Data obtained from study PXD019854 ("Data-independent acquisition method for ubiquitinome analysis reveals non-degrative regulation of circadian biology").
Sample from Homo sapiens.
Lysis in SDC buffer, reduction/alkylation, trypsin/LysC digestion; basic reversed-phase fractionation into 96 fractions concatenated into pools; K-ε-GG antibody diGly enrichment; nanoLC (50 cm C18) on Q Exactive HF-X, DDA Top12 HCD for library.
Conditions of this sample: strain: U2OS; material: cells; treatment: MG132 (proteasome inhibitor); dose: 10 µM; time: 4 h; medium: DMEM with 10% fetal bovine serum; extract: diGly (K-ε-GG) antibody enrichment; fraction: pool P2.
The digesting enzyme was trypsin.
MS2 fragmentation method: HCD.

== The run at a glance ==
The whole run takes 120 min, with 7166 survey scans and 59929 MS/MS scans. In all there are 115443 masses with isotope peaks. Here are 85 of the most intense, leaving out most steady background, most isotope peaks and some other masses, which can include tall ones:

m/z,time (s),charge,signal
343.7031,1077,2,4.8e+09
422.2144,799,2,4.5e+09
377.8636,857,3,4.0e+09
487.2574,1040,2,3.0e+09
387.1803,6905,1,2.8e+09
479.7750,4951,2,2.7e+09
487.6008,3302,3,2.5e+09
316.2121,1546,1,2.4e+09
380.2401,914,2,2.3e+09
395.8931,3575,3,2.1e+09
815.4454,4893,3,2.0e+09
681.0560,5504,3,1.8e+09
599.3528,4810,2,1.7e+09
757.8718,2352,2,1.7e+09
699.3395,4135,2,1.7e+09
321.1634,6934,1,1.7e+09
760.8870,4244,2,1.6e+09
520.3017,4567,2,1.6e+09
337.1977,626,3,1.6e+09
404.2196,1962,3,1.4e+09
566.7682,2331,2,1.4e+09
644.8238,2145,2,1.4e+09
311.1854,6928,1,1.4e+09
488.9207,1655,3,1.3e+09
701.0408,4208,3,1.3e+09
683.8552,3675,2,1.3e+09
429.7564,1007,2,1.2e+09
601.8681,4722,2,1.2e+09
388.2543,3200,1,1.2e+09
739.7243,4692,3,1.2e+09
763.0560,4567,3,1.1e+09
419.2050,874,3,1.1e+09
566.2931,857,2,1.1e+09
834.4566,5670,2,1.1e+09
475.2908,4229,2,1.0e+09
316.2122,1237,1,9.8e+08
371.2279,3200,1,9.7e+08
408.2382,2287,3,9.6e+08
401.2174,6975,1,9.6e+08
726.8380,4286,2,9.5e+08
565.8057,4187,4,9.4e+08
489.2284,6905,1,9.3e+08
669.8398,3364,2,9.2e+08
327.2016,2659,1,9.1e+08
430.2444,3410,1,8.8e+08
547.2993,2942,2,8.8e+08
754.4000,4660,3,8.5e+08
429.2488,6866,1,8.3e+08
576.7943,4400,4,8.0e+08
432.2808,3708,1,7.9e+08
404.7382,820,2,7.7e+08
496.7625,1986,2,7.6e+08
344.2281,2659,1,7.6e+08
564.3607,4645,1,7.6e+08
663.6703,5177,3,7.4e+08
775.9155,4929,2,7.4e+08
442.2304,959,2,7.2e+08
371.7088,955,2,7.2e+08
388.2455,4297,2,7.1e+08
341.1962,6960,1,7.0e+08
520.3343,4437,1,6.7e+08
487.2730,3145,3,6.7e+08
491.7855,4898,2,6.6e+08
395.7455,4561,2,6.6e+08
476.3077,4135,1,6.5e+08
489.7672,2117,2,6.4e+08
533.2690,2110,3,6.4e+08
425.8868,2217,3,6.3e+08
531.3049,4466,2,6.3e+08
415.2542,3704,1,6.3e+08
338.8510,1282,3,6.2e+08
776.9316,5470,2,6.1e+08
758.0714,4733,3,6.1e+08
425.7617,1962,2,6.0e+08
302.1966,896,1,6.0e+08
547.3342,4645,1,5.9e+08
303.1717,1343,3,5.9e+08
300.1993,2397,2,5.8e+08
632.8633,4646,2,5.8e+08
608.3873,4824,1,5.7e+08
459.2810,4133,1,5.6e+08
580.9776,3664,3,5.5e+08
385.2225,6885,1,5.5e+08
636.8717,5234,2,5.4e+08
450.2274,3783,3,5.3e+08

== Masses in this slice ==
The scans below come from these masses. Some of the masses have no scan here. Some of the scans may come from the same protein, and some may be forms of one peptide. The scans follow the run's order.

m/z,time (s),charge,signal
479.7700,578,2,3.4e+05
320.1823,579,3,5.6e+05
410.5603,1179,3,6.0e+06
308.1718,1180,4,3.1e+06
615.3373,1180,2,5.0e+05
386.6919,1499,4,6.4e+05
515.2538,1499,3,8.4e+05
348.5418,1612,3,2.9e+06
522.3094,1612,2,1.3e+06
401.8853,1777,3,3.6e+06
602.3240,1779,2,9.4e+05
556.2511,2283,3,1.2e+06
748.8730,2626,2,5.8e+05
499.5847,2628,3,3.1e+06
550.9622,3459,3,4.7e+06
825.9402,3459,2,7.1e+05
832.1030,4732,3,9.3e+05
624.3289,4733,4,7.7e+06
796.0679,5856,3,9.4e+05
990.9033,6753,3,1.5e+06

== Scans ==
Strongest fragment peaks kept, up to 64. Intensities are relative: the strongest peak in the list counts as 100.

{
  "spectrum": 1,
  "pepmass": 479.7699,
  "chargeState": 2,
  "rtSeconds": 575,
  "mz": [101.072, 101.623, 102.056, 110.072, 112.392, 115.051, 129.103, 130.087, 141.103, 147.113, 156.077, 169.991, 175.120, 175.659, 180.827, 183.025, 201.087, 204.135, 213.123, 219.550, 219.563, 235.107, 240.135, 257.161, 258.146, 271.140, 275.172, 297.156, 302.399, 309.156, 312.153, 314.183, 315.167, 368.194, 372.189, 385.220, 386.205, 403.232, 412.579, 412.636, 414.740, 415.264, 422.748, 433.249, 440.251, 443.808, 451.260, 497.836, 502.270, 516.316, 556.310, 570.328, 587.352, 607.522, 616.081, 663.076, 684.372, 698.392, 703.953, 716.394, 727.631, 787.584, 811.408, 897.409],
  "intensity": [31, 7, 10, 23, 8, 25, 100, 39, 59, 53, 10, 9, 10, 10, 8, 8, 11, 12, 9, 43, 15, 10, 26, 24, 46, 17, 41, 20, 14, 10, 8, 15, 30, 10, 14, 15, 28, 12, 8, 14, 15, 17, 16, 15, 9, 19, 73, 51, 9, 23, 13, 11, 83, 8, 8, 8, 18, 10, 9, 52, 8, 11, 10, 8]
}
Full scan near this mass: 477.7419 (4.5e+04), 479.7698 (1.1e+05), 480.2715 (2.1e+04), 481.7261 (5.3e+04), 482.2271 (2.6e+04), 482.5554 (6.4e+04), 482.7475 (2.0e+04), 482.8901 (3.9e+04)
Sequence: K(+114.04)EALQQK
Confidence in the match: near certain, 99%
Peaks accounted for:
147.113,y1
275.172,y2
403.232,y3
516.316,y4
587.352,y5
716.394,y6
372.189,b2
556.310,b4
684.372,b5
129.103,y1-H2O
130.087,y1-NH3
257.161,y2-H2O
258.146,y2-NH3
385.220,y3-H2O
386.205,y3-NH3
570.328,y5-NH3
698.392,y6-H2O
101.072,imm(Q)
102.056,imm(E)

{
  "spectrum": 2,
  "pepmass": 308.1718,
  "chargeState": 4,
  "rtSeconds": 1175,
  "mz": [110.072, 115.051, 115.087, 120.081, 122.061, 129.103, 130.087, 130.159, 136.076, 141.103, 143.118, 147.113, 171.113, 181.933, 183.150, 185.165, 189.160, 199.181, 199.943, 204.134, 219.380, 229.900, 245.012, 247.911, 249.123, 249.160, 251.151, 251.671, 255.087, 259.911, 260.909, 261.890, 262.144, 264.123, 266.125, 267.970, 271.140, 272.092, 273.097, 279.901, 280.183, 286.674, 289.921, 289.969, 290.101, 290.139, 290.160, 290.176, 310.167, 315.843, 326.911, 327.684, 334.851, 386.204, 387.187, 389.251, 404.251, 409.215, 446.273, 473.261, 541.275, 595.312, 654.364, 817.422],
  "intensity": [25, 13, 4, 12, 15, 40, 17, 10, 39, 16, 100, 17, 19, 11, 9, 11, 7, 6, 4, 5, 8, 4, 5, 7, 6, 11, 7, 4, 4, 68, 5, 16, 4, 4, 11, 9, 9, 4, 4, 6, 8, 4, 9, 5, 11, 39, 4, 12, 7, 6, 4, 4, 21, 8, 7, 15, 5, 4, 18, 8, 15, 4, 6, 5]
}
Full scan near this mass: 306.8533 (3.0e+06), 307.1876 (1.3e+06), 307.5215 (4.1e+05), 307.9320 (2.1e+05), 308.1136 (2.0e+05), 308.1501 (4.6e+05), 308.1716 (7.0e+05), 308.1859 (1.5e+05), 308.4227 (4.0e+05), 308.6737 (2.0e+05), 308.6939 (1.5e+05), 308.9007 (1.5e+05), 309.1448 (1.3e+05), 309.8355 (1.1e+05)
Sequence: GLK(+114.04)YLHQEK
Confidence in the match: near certain, 99%
Peaks accounted for:
147.113,y1
541.275,y4
271.140,y4^2
654.364,y5
327.684,y5^2
817.422,y6
409.215,y6^2
171.113,b2
129.103,y1-H2O
130.087,y1-NH3
386.204,y3-H2O
387.187,y3-NH3
143.118,a2
110.072,imm(H)
136.076,imm(Y)

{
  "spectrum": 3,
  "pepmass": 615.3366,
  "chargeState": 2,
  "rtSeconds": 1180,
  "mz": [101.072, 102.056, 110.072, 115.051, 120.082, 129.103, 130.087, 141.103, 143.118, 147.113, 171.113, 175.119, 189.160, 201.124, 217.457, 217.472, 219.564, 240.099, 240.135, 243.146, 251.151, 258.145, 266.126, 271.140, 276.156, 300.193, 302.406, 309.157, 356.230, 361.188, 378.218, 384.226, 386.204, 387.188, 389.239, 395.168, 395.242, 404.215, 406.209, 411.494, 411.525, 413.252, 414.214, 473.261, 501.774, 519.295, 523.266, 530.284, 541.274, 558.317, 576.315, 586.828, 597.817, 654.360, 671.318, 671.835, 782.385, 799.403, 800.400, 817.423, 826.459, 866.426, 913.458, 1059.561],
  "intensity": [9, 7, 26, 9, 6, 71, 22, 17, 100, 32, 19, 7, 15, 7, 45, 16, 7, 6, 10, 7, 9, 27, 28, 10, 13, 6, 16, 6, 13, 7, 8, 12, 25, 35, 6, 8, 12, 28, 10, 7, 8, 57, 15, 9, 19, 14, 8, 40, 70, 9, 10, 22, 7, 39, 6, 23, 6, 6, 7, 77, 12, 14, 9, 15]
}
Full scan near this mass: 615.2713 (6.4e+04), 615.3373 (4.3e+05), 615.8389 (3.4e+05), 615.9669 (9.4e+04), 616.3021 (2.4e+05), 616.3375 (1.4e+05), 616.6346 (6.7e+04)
The same neutral mass as scan 2, at another charge and at about the same time. Recurring here: that scan's b2, y1, y4, y4^2, y5 and y6.
Sequence: GLK(+114.04)YLHQEK
Confidence in the match: near certain, 99%
Peaks accounted for:
147.113,y1
276.156,y2
404.215,y3
541.274,y4
271.140,y4^2
654.360,y5
817.423,y6
1059.561,y7
530.284,y7^2
586.828,y8^2
171.113,b2
413.252,b3
576.315,b4
826.459,b6
129.103,y1-H2O
130.087,y1-NH3
258.145,y2-H2O
386.204,y3-H2O
387.188,y3-NH3
523.266,y4-H2O
800.400,y6-NH3
395.242,b3-H2O
143.118,a2
251.151,LH internal
266.126,HQ internal
356.230,LK(+114.04) internal
378.218,K(+114.04)Y-CO internal
395.168,HQE internal
406.209,K(+114.04)Y internal
414.214,YLH internal
519.295,LK(+114.04)Y internal
101.072,imm(Q)
102.056,imm(E)
110.072,imm(H)

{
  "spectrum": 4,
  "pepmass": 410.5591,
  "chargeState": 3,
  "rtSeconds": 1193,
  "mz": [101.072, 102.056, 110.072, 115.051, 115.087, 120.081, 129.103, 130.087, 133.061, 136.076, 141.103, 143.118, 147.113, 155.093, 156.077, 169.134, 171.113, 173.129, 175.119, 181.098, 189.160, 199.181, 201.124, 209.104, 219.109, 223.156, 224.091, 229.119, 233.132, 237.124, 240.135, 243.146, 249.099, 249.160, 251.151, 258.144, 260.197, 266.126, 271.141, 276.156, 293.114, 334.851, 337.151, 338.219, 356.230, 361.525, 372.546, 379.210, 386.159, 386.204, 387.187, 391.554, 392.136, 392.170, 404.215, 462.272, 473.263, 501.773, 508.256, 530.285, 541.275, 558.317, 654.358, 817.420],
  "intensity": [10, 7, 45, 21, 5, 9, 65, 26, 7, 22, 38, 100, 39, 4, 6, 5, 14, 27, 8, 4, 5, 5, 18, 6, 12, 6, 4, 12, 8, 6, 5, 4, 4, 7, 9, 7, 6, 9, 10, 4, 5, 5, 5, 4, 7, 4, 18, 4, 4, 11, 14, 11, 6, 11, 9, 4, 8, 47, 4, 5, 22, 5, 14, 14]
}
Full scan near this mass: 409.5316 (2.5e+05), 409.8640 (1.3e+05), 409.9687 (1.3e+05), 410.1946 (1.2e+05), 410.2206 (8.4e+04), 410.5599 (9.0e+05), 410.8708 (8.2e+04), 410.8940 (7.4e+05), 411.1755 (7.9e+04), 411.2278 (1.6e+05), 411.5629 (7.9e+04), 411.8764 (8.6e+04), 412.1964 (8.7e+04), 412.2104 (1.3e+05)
Same neutral mass as scan 2, in a different charge state and at about the same time. Shared peaks include scan 2's b2, y1, y4, y4^2, y5 and y6.
Sequence: GLK(+114.04)YLHQEK
Confidence in the match: near certain, 99%
Peaks accounted for:
147.113,y1
276.156,y2
404.215,y3
541.275,y4
271.141,y4^2
654.358,y5
817.420,y6
530.285,y7^2
391.554,y8^3
171.113,b2
129.103,y1-H2O
130.087,y1-NH3
258.144,y2-H2O
386.204,y3-H2O
387.187,y3-NH3
143.118,a2
223.156,LH-CO internal
251.151,LH internal
266.126,HQ internal
356.230,LK(+114.04) internal
379.210,LHQ internal
508.256,LHQE internal
101.072,imm(Q)
102.056,imm(E)
110.072,imm(H)
136.076,imm(Y)

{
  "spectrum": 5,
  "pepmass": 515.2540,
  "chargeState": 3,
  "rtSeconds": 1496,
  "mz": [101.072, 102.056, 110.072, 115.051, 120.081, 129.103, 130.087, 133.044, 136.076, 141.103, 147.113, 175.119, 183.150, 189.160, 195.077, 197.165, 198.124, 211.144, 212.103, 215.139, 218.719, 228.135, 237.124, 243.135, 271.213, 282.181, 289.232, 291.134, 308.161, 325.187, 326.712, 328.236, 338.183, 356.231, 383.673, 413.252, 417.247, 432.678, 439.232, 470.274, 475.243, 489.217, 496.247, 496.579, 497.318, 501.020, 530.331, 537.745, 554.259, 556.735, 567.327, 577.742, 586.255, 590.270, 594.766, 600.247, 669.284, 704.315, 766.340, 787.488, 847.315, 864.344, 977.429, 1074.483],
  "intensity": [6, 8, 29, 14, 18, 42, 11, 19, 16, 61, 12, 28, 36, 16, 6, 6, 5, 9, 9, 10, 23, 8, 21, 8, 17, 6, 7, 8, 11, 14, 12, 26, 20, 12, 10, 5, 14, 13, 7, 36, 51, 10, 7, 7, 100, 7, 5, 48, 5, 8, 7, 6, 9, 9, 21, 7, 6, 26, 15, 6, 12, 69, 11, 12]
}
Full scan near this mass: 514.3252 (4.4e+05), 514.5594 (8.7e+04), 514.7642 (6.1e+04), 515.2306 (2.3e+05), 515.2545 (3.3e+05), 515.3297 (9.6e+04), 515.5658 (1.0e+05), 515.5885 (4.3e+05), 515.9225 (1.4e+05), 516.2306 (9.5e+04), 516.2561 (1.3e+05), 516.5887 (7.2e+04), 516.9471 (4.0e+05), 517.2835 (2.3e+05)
Sequence: K(+114.04)INPIC(+57.02)NDHYR
Confidence in the match: near certain, 99%
Peaks accounted for:
175.119,y1
338.183,y2
475.243,y3
590.270,y4
704.315,y5
864.344,y6
432.678,y6^2
977.429,y7
489.217,y7^2
1074.483,y8
537.745,y8^2
594.766,y9^2
356.231,b2
470.274,b3
567.327,b4
847.315,y6-NH3
586.255,y9-NH3^2
328.236,a2
183.150,PI-CO internal
211.144,PI internal
212.103,NP internal
228.135,IN internal
325.187,INP internal
600.247,PIC(+57.02)ND internal
110.072,imm(H)
133.044,imm(C(cam))
136.076,imm(Y)

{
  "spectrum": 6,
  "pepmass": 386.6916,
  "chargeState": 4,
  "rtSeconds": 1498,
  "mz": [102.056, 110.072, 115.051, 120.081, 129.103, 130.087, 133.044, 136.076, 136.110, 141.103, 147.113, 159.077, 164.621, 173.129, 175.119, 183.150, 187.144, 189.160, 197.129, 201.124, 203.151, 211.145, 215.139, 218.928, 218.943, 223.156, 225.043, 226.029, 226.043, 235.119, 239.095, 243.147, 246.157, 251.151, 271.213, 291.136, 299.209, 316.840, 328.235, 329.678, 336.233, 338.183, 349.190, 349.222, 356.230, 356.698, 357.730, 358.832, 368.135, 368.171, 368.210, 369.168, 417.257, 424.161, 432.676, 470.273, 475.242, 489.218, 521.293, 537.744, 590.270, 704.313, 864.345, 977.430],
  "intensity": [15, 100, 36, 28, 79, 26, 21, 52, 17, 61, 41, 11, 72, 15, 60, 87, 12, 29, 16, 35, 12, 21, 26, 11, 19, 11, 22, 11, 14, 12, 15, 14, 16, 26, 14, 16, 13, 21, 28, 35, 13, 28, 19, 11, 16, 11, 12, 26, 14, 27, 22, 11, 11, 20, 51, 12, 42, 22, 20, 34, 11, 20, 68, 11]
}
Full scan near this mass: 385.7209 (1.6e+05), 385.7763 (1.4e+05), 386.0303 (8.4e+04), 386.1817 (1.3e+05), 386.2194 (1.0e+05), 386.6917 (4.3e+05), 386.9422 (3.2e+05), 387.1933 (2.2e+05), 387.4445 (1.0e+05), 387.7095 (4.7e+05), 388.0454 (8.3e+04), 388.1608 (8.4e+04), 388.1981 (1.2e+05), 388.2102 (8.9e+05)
The same neutral mass as scan 5, at another charge and at about the same time. The peaks in common include scan 5's y3, y4, y5, y6, y6^2, y7, y7^2 and y8^2.
Sequence: K(+114.04)INPIC(+57.02)NDHYR
Confidence in the match: near certain, 99%
Peaks accounted for:
175.119,y1
338.183,y2
475.242,y3
590.270,y4
704.313,y5
864.345,y6
432.676,y6^2
977.430,y7
489.218,y7^2
537.744,y8^2
358.832,y8^3
356.230,b2
470.273,b3
424.161,y6-NH3^2
328.235,a2
110.072,imm(H)
133.044,imm(C(cam))
136.076,imm(Y)

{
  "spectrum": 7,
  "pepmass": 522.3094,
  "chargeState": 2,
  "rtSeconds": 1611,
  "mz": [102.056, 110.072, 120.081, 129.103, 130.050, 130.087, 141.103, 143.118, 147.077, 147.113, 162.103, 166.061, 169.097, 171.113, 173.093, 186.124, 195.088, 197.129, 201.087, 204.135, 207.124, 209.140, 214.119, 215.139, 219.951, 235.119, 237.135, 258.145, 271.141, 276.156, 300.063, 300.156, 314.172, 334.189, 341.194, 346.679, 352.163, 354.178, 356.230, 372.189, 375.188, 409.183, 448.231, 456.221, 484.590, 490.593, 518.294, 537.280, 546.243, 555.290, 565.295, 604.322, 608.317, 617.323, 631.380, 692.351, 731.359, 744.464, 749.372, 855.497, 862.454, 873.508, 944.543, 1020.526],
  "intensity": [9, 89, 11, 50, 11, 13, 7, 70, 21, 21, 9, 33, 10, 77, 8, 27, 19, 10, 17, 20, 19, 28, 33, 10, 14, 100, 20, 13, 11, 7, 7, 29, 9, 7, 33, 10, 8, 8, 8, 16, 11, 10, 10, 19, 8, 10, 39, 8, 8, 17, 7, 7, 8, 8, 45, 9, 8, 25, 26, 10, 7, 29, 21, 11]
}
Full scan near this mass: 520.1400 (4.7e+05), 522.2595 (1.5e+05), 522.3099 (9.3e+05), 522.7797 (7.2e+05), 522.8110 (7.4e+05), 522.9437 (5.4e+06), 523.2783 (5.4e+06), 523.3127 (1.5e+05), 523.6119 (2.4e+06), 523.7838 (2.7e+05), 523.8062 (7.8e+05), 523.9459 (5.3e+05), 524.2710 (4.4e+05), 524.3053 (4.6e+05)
Sequence: VAEILK(+114.04)EK
Confidence in the match: near certain, 99%
Peaks accounted for:
147.113,y1
276.156,y2
518.294,y3
631.380,y4
744.464,y5
873.508,y6
944.543,y7
171.113,b2
300.156,b3
129.103,y1-H2O
130.087,y1-NH3
258.145,y2-H2O
855.497,y6-H2O
143.118,a2
314.172,AEI internal
102.056,imm(E)

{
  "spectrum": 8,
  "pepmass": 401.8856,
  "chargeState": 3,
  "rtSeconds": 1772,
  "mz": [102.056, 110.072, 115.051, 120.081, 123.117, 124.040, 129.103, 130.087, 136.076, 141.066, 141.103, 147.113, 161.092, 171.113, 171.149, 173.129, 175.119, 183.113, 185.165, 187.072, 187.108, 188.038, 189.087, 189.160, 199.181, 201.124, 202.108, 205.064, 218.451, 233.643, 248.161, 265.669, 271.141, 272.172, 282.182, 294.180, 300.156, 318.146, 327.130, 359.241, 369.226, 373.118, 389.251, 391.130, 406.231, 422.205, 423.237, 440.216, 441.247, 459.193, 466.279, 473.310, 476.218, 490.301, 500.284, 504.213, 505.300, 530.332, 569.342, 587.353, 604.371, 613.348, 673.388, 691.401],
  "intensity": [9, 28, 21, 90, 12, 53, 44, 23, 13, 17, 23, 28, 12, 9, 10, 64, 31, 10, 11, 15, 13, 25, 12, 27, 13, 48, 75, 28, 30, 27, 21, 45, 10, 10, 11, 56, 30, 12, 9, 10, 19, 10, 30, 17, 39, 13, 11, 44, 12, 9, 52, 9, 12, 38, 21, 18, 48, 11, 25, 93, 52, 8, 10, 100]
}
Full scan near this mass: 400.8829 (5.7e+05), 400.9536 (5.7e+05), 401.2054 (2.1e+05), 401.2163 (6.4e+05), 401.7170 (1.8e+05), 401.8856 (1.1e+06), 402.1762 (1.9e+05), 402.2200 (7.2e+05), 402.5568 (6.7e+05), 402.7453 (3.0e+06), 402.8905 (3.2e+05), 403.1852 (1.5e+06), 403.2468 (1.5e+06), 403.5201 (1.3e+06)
Sequence: GM(+15.99)GELLPTK(+114.04)K
Confidence in the match: near certain, 99%
Peaks accounted for:
147.113,y1
389.251,y2
490.301,y3
587.353,y4
294.180,y4^2
205.064,b2
391.130,b4
504.213,b5
129.103,y1-H2O
130.087,y1-NH3
569.342,y4-H2O
141.066,b2-CH4SO
327.130,b4-CH4SO
373.118,b4-H2O
440.216,b5-CH4SO
476.218,a5
300.156,GEL internal
423.237,PTK(+114.04)-H2O internal
441.247,PTK(+114.04) internal
102.056,imm(E)

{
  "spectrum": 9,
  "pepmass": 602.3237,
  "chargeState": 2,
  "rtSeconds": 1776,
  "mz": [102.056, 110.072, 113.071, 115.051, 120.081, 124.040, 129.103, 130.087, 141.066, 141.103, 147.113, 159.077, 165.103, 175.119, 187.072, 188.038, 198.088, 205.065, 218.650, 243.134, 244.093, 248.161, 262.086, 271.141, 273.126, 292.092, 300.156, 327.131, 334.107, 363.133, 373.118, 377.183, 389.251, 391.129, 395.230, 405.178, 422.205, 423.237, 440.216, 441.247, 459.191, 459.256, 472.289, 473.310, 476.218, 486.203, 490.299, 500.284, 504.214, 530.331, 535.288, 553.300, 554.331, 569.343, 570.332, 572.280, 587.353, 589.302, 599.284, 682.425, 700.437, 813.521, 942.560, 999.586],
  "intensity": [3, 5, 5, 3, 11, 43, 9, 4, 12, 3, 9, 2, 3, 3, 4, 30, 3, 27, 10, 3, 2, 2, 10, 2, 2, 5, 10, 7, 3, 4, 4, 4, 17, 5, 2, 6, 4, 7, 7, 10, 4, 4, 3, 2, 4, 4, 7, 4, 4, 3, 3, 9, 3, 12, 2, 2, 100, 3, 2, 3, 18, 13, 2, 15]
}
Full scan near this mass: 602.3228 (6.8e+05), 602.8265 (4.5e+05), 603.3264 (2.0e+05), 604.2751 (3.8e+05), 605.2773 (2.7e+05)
Same neutral mass as scan 8, in a different charge state and at about the same time. The peaks in common include that scan's b2, b4, b5, y1, y2, y3 and y4.
Sequence: GM(+15.99)GELLPTK(+114.04)K
Confidence in the match: near certain, 99%
Peaks accounted for:
147.113,y1
389.251,y2
490.299,y3
587.353,y4
700.437,y5
813.521,y6
942.560,y7
999.586,y8
205.065,b2
262.086,b3
391.129,b4
504.214,b5
129.103,y1-H2O
130.087,y1-NH3
472.289,y3-H2O
569.343,y4-H2O
682.425,y5-H2O
141.066,b2-CH4SO
198.088,b3-CH4SO
327.131,b4-CH4SO
373.118,b4-H2O
440.216,b5-CH4SO
486.203,b5-H2O
553.300,b6-CH4SO
599.284,b6-H2O
363.133,a4
476.218,a5
159.077,GE-CO internal
187.072,GE internal
243.134,EL internal
300.156,GEL internal
334.107,M(+15.99)GE internal
423.237,PTK(+114.04)-H2O internal
441.247,PTK(+114.04) internal
554.331,LPTK(+114.04) internal
102.056,imm(E)

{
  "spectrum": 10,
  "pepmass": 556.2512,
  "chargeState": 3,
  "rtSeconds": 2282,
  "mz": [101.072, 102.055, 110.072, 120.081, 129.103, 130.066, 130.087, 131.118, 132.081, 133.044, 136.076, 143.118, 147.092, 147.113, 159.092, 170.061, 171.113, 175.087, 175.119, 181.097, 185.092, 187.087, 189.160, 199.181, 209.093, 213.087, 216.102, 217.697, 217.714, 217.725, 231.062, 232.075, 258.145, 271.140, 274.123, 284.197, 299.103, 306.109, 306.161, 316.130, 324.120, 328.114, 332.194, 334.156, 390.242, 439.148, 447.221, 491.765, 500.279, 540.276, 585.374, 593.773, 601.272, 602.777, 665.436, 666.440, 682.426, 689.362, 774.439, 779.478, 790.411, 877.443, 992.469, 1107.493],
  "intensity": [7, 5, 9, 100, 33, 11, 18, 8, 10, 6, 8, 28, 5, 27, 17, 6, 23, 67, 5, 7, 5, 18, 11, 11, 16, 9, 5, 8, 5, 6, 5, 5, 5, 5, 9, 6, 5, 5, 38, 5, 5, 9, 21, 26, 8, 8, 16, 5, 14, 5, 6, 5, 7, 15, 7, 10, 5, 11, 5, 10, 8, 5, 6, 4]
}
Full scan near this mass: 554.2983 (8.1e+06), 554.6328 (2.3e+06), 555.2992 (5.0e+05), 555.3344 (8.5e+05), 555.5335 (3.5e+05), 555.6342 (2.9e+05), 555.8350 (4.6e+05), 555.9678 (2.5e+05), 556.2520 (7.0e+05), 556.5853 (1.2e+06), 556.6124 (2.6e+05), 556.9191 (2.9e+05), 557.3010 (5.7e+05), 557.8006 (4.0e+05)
Sequence: FWEPDDSTK(+114.04)DGQK
Confidence in the match: near certain, 98%
Peaks accounted for:
147.113,y1
332.194,y3
447.221,y4
689.362,y5
790.411,y6
877.443,y7
992.469,y8
1107.493,y9
602.777,y10^2
334.156,b2
129.103,y1-H2O
130.087,y1-NH3
258.145,y2-NH3
593.773,y10-H2O^2
306.161,a2
185.092,PD-CO internal
213.087,PD internal
231.062,DD internal
316.130,WE internal
328.114,PDD internal
101.072,imm(Q)
102.055,imm(E)
120.081,imm(F)
159.092,imm(W)

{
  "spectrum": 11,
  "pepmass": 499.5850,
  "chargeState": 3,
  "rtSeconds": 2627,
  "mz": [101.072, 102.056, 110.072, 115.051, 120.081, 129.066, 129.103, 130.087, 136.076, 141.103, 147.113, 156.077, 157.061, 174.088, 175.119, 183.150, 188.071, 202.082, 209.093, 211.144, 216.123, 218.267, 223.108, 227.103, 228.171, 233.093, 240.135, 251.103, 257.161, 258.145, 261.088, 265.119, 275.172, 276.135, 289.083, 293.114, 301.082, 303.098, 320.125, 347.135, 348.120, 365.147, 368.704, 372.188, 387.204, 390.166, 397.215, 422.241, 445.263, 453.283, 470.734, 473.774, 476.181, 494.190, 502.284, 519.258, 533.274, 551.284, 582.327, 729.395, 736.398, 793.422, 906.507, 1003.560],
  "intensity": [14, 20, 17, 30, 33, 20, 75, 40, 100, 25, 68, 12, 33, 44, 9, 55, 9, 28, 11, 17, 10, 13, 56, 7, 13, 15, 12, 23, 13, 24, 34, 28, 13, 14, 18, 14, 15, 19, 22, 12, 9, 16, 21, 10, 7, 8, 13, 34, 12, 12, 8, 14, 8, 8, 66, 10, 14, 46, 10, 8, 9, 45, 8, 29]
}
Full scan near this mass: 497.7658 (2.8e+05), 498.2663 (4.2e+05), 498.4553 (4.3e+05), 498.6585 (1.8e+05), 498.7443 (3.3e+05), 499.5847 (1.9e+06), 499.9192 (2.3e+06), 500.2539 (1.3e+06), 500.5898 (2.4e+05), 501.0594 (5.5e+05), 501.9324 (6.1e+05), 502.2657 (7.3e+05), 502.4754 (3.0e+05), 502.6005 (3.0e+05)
Sequence: NSYEPIK(+114.04)EFQK
Confidence in the match: near certain, 99%
Peaks accounted for:
147.113,y1
275.172,y2
422.241,y3
551.284,y4
793.422,y5
397.215,y5^2
906.507,y6
1003.560,y7
502.284,y7^2
202.082,b2
365.147,b3
494.190,b4
129.103,y1-H2O
130.087,y1-NH3
257.161,y2-H2O
258.145,y2-NH3
533.274,y4-H2O
347.135,b3-H2O
348.120,b3-NH3
476.181,b4-H2O
174.088,a2
183.150,PI-CO internal
209.093,EP-H2O internal
211.144,PI internal
223.108,SY-CO internal
227.103,EP internal
233.093,SY-H2O internal
251.103,SY internal
265.119,YE-CO internal
276.135,FQ internal
293.114,YE internal
372.188,K(+114.04)E internal
390.166,YEP internal
453.283,PIK(+114.04) internal
519.258,K(+114.04)EF internal
582.327,EPIK(+114.04) internal
729.395,PIK(+114.04)EF internal
101.072,imm(Q)
102.056,imm(E)
120.081,imm(F)
136.076,imm(Y)

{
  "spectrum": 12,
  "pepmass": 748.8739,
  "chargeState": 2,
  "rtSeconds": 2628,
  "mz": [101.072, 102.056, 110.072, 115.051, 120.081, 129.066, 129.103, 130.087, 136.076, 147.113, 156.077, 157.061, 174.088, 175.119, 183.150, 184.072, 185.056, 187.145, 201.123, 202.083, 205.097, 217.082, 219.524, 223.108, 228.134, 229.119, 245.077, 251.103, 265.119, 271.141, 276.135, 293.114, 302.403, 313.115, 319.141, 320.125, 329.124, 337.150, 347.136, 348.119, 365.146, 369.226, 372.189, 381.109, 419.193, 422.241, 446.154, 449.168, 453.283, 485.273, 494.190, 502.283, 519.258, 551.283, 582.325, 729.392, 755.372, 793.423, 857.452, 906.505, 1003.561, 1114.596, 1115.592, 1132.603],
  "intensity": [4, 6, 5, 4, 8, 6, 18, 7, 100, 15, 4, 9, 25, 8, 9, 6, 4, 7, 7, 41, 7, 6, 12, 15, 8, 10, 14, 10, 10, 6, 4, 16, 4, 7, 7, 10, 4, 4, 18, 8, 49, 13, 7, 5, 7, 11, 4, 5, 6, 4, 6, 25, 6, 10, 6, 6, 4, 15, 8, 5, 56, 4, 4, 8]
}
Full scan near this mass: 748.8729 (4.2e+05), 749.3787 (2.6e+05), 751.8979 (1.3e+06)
The same neutral mass as scan 11, in a different charge state and at about the same time. The peaks in common include scan 11's b4, y1, y3, y4, y5, y6, y7 and y7^2.
Sequence: NSYEPIK(+114.04)EFQK
Confidence in the match: near certain, 99%
Peaks accounted for:
147.113,y1
422.241,y3
551.283,y4
793.423,y5
906.505,y6
1003.561,y7
502.283,y7^2
1132.603,y8
202.083,b2
365.146,b3
494.190,b4
129.103,y1-H2O
130.087,y1-NH3
1114.596,y8-H2O
184.072,b2-H2O
185.056,b2-NH3
347.136,b3-H2O
348.119,b3-NH3
174.088,a2
337.150,a3
223.108,SY-CO internal
251.103,SY internal
265.119,YE-CO internal
276.135,FQ internal
293.114,YE internal
372.189,K(+114.04)E internal
453.283,PIK(+114.04) internal
485.273,IK(+114.04)E internal
519.258,K(+114.04)EF internal
582.325,EPIK(+114.04) internal
729.392,PIK(+114.04)EF internal
857.452,PIK(+114.04)EFQ internal
101.072,imm(Q)
102.056,imm(E)
120.081,imm(F)
136.076,imm(Y)
1115.592,y8-H2O iso1

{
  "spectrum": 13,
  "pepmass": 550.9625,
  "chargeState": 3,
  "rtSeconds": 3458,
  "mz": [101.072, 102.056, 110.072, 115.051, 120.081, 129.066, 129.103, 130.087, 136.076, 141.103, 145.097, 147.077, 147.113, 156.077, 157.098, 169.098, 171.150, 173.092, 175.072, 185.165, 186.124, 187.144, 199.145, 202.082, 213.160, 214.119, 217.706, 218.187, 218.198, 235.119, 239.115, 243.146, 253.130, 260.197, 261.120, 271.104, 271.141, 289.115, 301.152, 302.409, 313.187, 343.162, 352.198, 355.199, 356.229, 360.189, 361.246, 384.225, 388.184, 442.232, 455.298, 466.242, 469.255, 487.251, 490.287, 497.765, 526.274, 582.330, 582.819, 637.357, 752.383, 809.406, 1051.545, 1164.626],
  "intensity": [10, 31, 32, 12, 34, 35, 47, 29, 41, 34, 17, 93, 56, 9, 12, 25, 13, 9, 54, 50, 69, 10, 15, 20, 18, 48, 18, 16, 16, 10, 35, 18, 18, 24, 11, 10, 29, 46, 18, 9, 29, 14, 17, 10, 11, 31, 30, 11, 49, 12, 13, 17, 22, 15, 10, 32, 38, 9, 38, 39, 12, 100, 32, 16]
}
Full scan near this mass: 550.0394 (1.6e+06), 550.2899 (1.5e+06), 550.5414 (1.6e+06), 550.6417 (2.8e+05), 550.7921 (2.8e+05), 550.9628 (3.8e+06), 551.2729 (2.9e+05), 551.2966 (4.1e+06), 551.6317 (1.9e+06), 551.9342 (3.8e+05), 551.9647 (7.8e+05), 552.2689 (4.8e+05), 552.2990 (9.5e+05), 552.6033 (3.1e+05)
Sequence: SSNVVIK(+114.04)GDFETIK
Confidence in the match: near certain, 99%
Peaks accounted for:
147.113,y1
260.197,y2
361.246,y3
490.287,y4
637.357,y5
752.383,y6
809.406,y7
1051.545,y8
526.274,y8^2
1164.626,y9
582.819,y9^2
175.072,b2
289.115,b3
388.184,b4
487.251,b5
129.103,y1-H2O
130.087,y1-NH3
271.104,b3-H2O
582.330,b6-H2O
147.077,a2
261.120,a3
360.189,a4
171.150,VV-CO internal
185.165,VI-CO internal
186.124,NV-CO internal
199.145,VV internal
202.082,SN internal
213.160,VI internal
214.119,NV internal
301.152,SNV internal
313.187,NVV internal
356.229,IK(+114.04) internal
455.298,VIK(+114.04) internal
102.056,imm(E)
120.081,imm(F)

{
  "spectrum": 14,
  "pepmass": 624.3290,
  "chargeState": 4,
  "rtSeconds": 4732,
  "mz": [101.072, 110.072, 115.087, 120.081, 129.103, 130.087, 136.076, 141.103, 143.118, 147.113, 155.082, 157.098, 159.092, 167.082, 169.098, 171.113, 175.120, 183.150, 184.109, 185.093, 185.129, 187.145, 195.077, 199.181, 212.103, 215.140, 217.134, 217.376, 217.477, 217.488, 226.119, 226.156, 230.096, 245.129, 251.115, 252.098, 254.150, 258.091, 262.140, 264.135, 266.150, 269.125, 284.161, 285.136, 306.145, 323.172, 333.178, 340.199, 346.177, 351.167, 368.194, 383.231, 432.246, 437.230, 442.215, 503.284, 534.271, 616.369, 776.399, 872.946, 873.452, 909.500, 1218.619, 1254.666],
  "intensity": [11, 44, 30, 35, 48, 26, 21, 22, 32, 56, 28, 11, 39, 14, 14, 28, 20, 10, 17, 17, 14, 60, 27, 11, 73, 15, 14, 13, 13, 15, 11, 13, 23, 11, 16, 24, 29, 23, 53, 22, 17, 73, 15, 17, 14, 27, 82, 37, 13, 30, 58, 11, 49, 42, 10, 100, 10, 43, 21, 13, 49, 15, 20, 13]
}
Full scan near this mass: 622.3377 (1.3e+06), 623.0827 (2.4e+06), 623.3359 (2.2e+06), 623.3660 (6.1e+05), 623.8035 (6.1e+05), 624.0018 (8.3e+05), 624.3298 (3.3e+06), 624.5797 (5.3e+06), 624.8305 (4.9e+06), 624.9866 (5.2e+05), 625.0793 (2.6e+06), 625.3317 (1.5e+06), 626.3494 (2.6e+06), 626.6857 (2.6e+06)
Sequence: NPGVPSVVK(+114.04)FHPFTPC(+57.02)IAVADK
Confidence in the match: near certain, 99%
Peaks accounted for:
147.113,y1
262.140,y2
333.178,y3
432.246,y4
503.284,y5
616.369,y6
776.399,y7
873.452,y8
437.230,y8^2
1218.619,y11
872.946,y14^2
212.103,b2
269.125,b3
368.194,b4
129.103,y1-H2O
130.087,y1-NH3
195.077,b2-NH3
251.115,b3-H2O
252.098,b3-NH3
351.167,b4-NH3
534.271,b6-H2O
184.109,a2
340.199,a4
143.118,AV-CO internal
155.082,PG internal
157.098,GV internal
167.082,PS-H2O internal
171.113,AV internal
185.093,PS internal
185.129,IA internal
217.134,PF-CO internal
230.096,PC(+57.02)-CO internal
245.129,PF internal
254.150,PGV internal
258.091,PC(+57.02) internal
266.150,VPS-H2O internal
284.161,VPS internal
285.136,FH internal
346.177,PFT internal
383.231,VPSV internal
442.215,PC(+57.02)IA internal
110.072,imm(H)
120.081,imm(F)

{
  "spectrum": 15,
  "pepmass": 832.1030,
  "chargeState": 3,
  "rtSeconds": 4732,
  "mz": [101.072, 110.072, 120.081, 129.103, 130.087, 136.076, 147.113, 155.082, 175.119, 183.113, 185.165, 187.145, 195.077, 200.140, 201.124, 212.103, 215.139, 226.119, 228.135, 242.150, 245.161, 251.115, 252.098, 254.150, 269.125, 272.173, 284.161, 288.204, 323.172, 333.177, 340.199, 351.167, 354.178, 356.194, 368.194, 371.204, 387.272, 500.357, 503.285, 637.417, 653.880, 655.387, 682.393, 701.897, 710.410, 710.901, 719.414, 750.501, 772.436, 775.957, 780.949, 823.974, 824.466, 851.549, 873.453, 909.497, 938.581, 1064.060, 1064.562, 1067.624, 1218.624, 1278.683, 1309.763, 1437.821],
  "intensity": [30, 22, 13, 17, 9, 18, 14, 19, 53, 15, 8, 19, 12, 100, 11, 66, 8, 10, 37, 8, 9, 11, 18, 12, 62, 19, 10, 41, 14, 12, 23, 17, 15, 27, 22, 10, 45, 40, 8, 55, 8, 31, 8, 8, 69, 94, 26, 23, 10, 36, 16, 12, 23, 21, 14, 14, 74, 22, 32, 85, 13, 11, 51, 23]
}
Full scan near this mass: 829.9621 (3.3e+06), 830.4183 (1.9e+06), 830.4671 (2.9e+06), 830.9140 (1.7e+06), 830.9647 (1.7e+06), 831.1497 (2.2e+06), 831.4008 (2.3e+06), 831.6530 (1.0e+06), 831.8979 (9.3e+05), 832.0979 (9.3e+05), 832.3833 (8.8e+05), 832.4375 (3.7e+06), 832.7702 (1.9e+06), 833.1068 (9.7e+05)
The same neutral mass as scan 14, in a different charge state and at about the same time. Recurring here: that scan's b2, b3, b4, y1, y3, y5, y8 and y11.
Sequence: NPGVPSVVK(+114.04)FHPFTPC(+57.02)IAVADK
Confidence in the match: very likely, 90%
Peaks accounted for:
147.113,y1
333.177,y3
503.285,y5
873.453,y8
1218.624,y11
1064.060,y18^2
212.103,b2
269.125,b3
368.194,b4
129.103,y1-H2O
130.087,y1-NH3
195.077,b2-NH3
251.115,b3-H2O
252.098,b3-NH3
351.167,b4-NH3
340.199,a4
110.072,imm(H)
120.081,imm(F)
1064.562,y18^2 iso1

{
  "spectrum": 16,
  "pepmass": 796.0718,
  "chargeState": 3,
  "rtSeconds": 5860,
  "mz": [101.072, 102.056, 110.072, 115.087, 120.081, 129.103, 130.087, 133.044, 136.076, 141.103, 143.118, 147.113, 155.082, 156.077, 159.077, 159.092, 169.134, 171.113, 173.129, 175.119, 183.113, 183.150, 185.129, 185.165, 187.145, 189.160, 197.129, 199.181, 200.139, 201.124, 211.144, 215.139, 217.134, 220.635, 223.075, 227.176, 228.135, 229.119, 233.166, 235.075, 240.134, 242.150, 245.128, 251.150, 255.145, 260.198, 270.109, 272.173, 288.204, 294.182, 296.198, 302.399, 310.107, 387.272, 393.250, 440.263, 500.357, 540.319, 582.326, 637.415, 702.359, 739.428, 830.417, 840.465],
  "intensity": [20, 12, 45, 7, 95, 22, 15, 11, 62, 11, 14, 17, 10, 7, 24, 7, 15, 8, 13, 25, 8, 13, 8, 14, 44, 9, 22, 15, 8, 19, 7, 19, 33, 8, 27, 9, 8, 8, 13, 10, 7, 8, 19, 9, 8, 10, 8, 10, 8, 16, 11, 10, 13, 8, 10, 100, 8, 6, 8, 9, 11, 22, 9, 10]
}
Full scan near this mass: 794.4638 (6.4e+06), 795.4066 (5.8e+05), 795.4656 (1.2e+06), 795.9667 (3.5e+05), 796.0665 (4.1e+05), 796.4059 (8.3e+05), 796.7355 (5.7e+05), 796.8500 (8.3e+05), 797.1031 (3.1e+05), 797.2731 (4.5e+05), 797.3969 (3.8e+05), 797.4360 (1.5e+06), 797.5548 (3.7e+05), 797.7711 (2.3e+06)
Sequence: no confident match

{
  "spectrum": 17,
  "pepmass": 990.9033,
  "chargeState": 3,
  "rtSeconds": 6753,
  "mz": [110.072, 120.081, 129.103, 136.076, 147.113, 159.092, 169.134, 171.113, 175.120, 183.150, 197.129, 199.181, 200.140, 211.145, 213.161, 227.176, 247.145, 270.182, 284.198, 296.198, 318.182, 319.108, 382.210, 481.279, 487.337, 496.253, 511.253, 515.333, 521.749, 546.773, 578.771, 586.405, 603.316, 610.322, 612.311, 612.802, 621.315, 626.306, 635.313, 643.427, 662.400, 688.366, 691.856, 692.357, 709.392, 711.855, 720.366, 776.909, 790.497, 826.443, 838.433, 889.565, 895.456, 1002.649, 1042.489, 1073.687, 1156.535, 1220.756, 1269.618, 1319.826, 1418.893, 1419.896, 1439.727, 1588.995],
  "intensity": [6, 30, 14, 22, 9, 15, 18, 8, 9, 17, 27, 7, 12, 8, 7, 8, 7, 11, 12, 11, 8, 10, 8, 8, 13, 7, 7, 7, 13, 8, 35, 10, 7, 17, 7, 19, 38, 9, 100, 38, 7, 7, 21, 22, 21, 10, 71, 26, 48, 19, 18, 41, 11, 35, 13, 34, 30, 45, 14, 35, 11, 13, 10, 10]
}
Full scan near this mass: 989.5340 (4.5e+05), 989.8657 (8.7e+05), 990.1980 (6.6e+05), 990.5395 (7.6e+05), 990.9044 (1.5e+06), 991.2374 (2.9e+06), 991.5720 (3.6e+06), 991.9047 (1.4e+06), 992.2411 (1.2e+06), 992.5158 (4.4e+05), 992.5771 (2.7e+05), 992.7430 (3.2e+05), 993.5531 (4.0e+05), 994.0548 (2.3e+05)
Sequence: PVVGQEVEGM(+15.99)NILGLVVFAIVFGVALRK
Confidence in the match: likely, 70%
Peaks accounted for:
147.113,y1
487.337,y4
586.405,y5
643.427,y6
790.497,y7
889.565,y8
1002.649,y9
1073.687,y10
1220.756,y11
1319.826,y12
1418.893,y13
1588.995,y15
197.129,b2
296.198,b3
481.279,b5
610.322,b6
709.392,b7
838.433,b8
895.456,b9
1042.489,b10
1156.535,b11
1269.618,b12
1439.727,b14
129.103,y1-H2O
200.140,y3-NH3^2
692.357,b7-NH3
169.134,a2
171.113,LG internal
199.181,IL-CO internal
213.161,LV internal
227.176,IL internal
247.145,VF internal
270.182,GLV internal
284.198,ILG internal
318.182,VFA internal
319.108,GM(+15.99)N internal
120.081,imm(F)
1419.896,y13 iso1

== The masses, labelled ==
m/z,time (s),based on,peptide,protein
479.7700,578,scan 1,K(+114.04)EALQQK,LSM2
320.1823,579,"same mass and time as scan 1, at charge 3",K(+114.04)EALQQK,LSM2
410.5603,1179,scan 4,GLK(+114.04)YLHQEK,PBK
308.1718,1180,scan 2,GLK(+114.04)YLHQEK,PBK
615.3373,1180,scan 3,GLK(+114.04)YLHQEK,PBK
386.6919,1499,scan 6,K(+114.04)INPIC(+57.02)NDHYR,PBK
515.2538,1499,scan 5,K(+114.04)INPIC(+57.02)NDHYR,PBK
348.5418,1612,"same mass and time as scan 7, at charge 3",VAEILK(+114.04)EK,CEP350
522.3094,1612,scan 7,VAEILK(+114.04)EK,CEP350
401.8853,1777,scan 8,GM(+15.99)GELLPTK(+114.04)K,PUM2
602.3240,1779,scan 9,GM(+15.99)GELLPTK(+114.04)K,PUM2
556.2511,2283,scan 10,FWEPDDSTK(+114.04)DGQK,PUM2
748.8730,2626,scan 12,NSYEPIK(+114.04)EFQK,CEP350
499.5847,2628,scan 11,NSYEPIK(+114.04)EFQK,CEP350
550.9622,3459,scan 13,SSNVVIK(+114.04)GDFETIK,PBK
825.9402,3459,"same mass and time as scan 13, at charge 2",SSNVVIK(+114.04)GDFETIK,PBK
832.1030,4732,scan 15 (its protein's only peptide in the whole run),NPGVPSVVK(+114.04)FHPFTPC(+57.02)IAVADK,RPTOR (rests on one peptide)
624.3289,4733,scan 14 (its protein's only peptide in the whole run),NPGVPSVVK(+114.04)FHPFTPC(+57.02)IAVADK,RPTOR (rests on one peptide)
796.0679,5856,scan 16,unassigned,-
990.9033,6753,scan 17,PVVGQEVEGM(+15.99)NILGLVVFAIVFGVALRK (uncertain),-

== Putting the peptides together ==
- Scans 2, 3, 4, 5, 6 and 13: 3 peptides of Lymphokine-activated killer T-cell-originated protein kinase (PBK, Q96KB5). These scans cover residues 65-75, 153-161 and 170-183 of its 322 residues.
- Scans 7, 11 and 12: 2 peptides of Centrosome-associated protein 350 (CEP350, Q5VT06). These scans cover residues 1008-1015 and 1023-1033 of its 3117 residues.
- Scans 8, 9 and 10: 2 peptides of Pumilio homolog 2 (PUM2, Q8TB72). These scans cover residues 14-36 of its 1066 residues.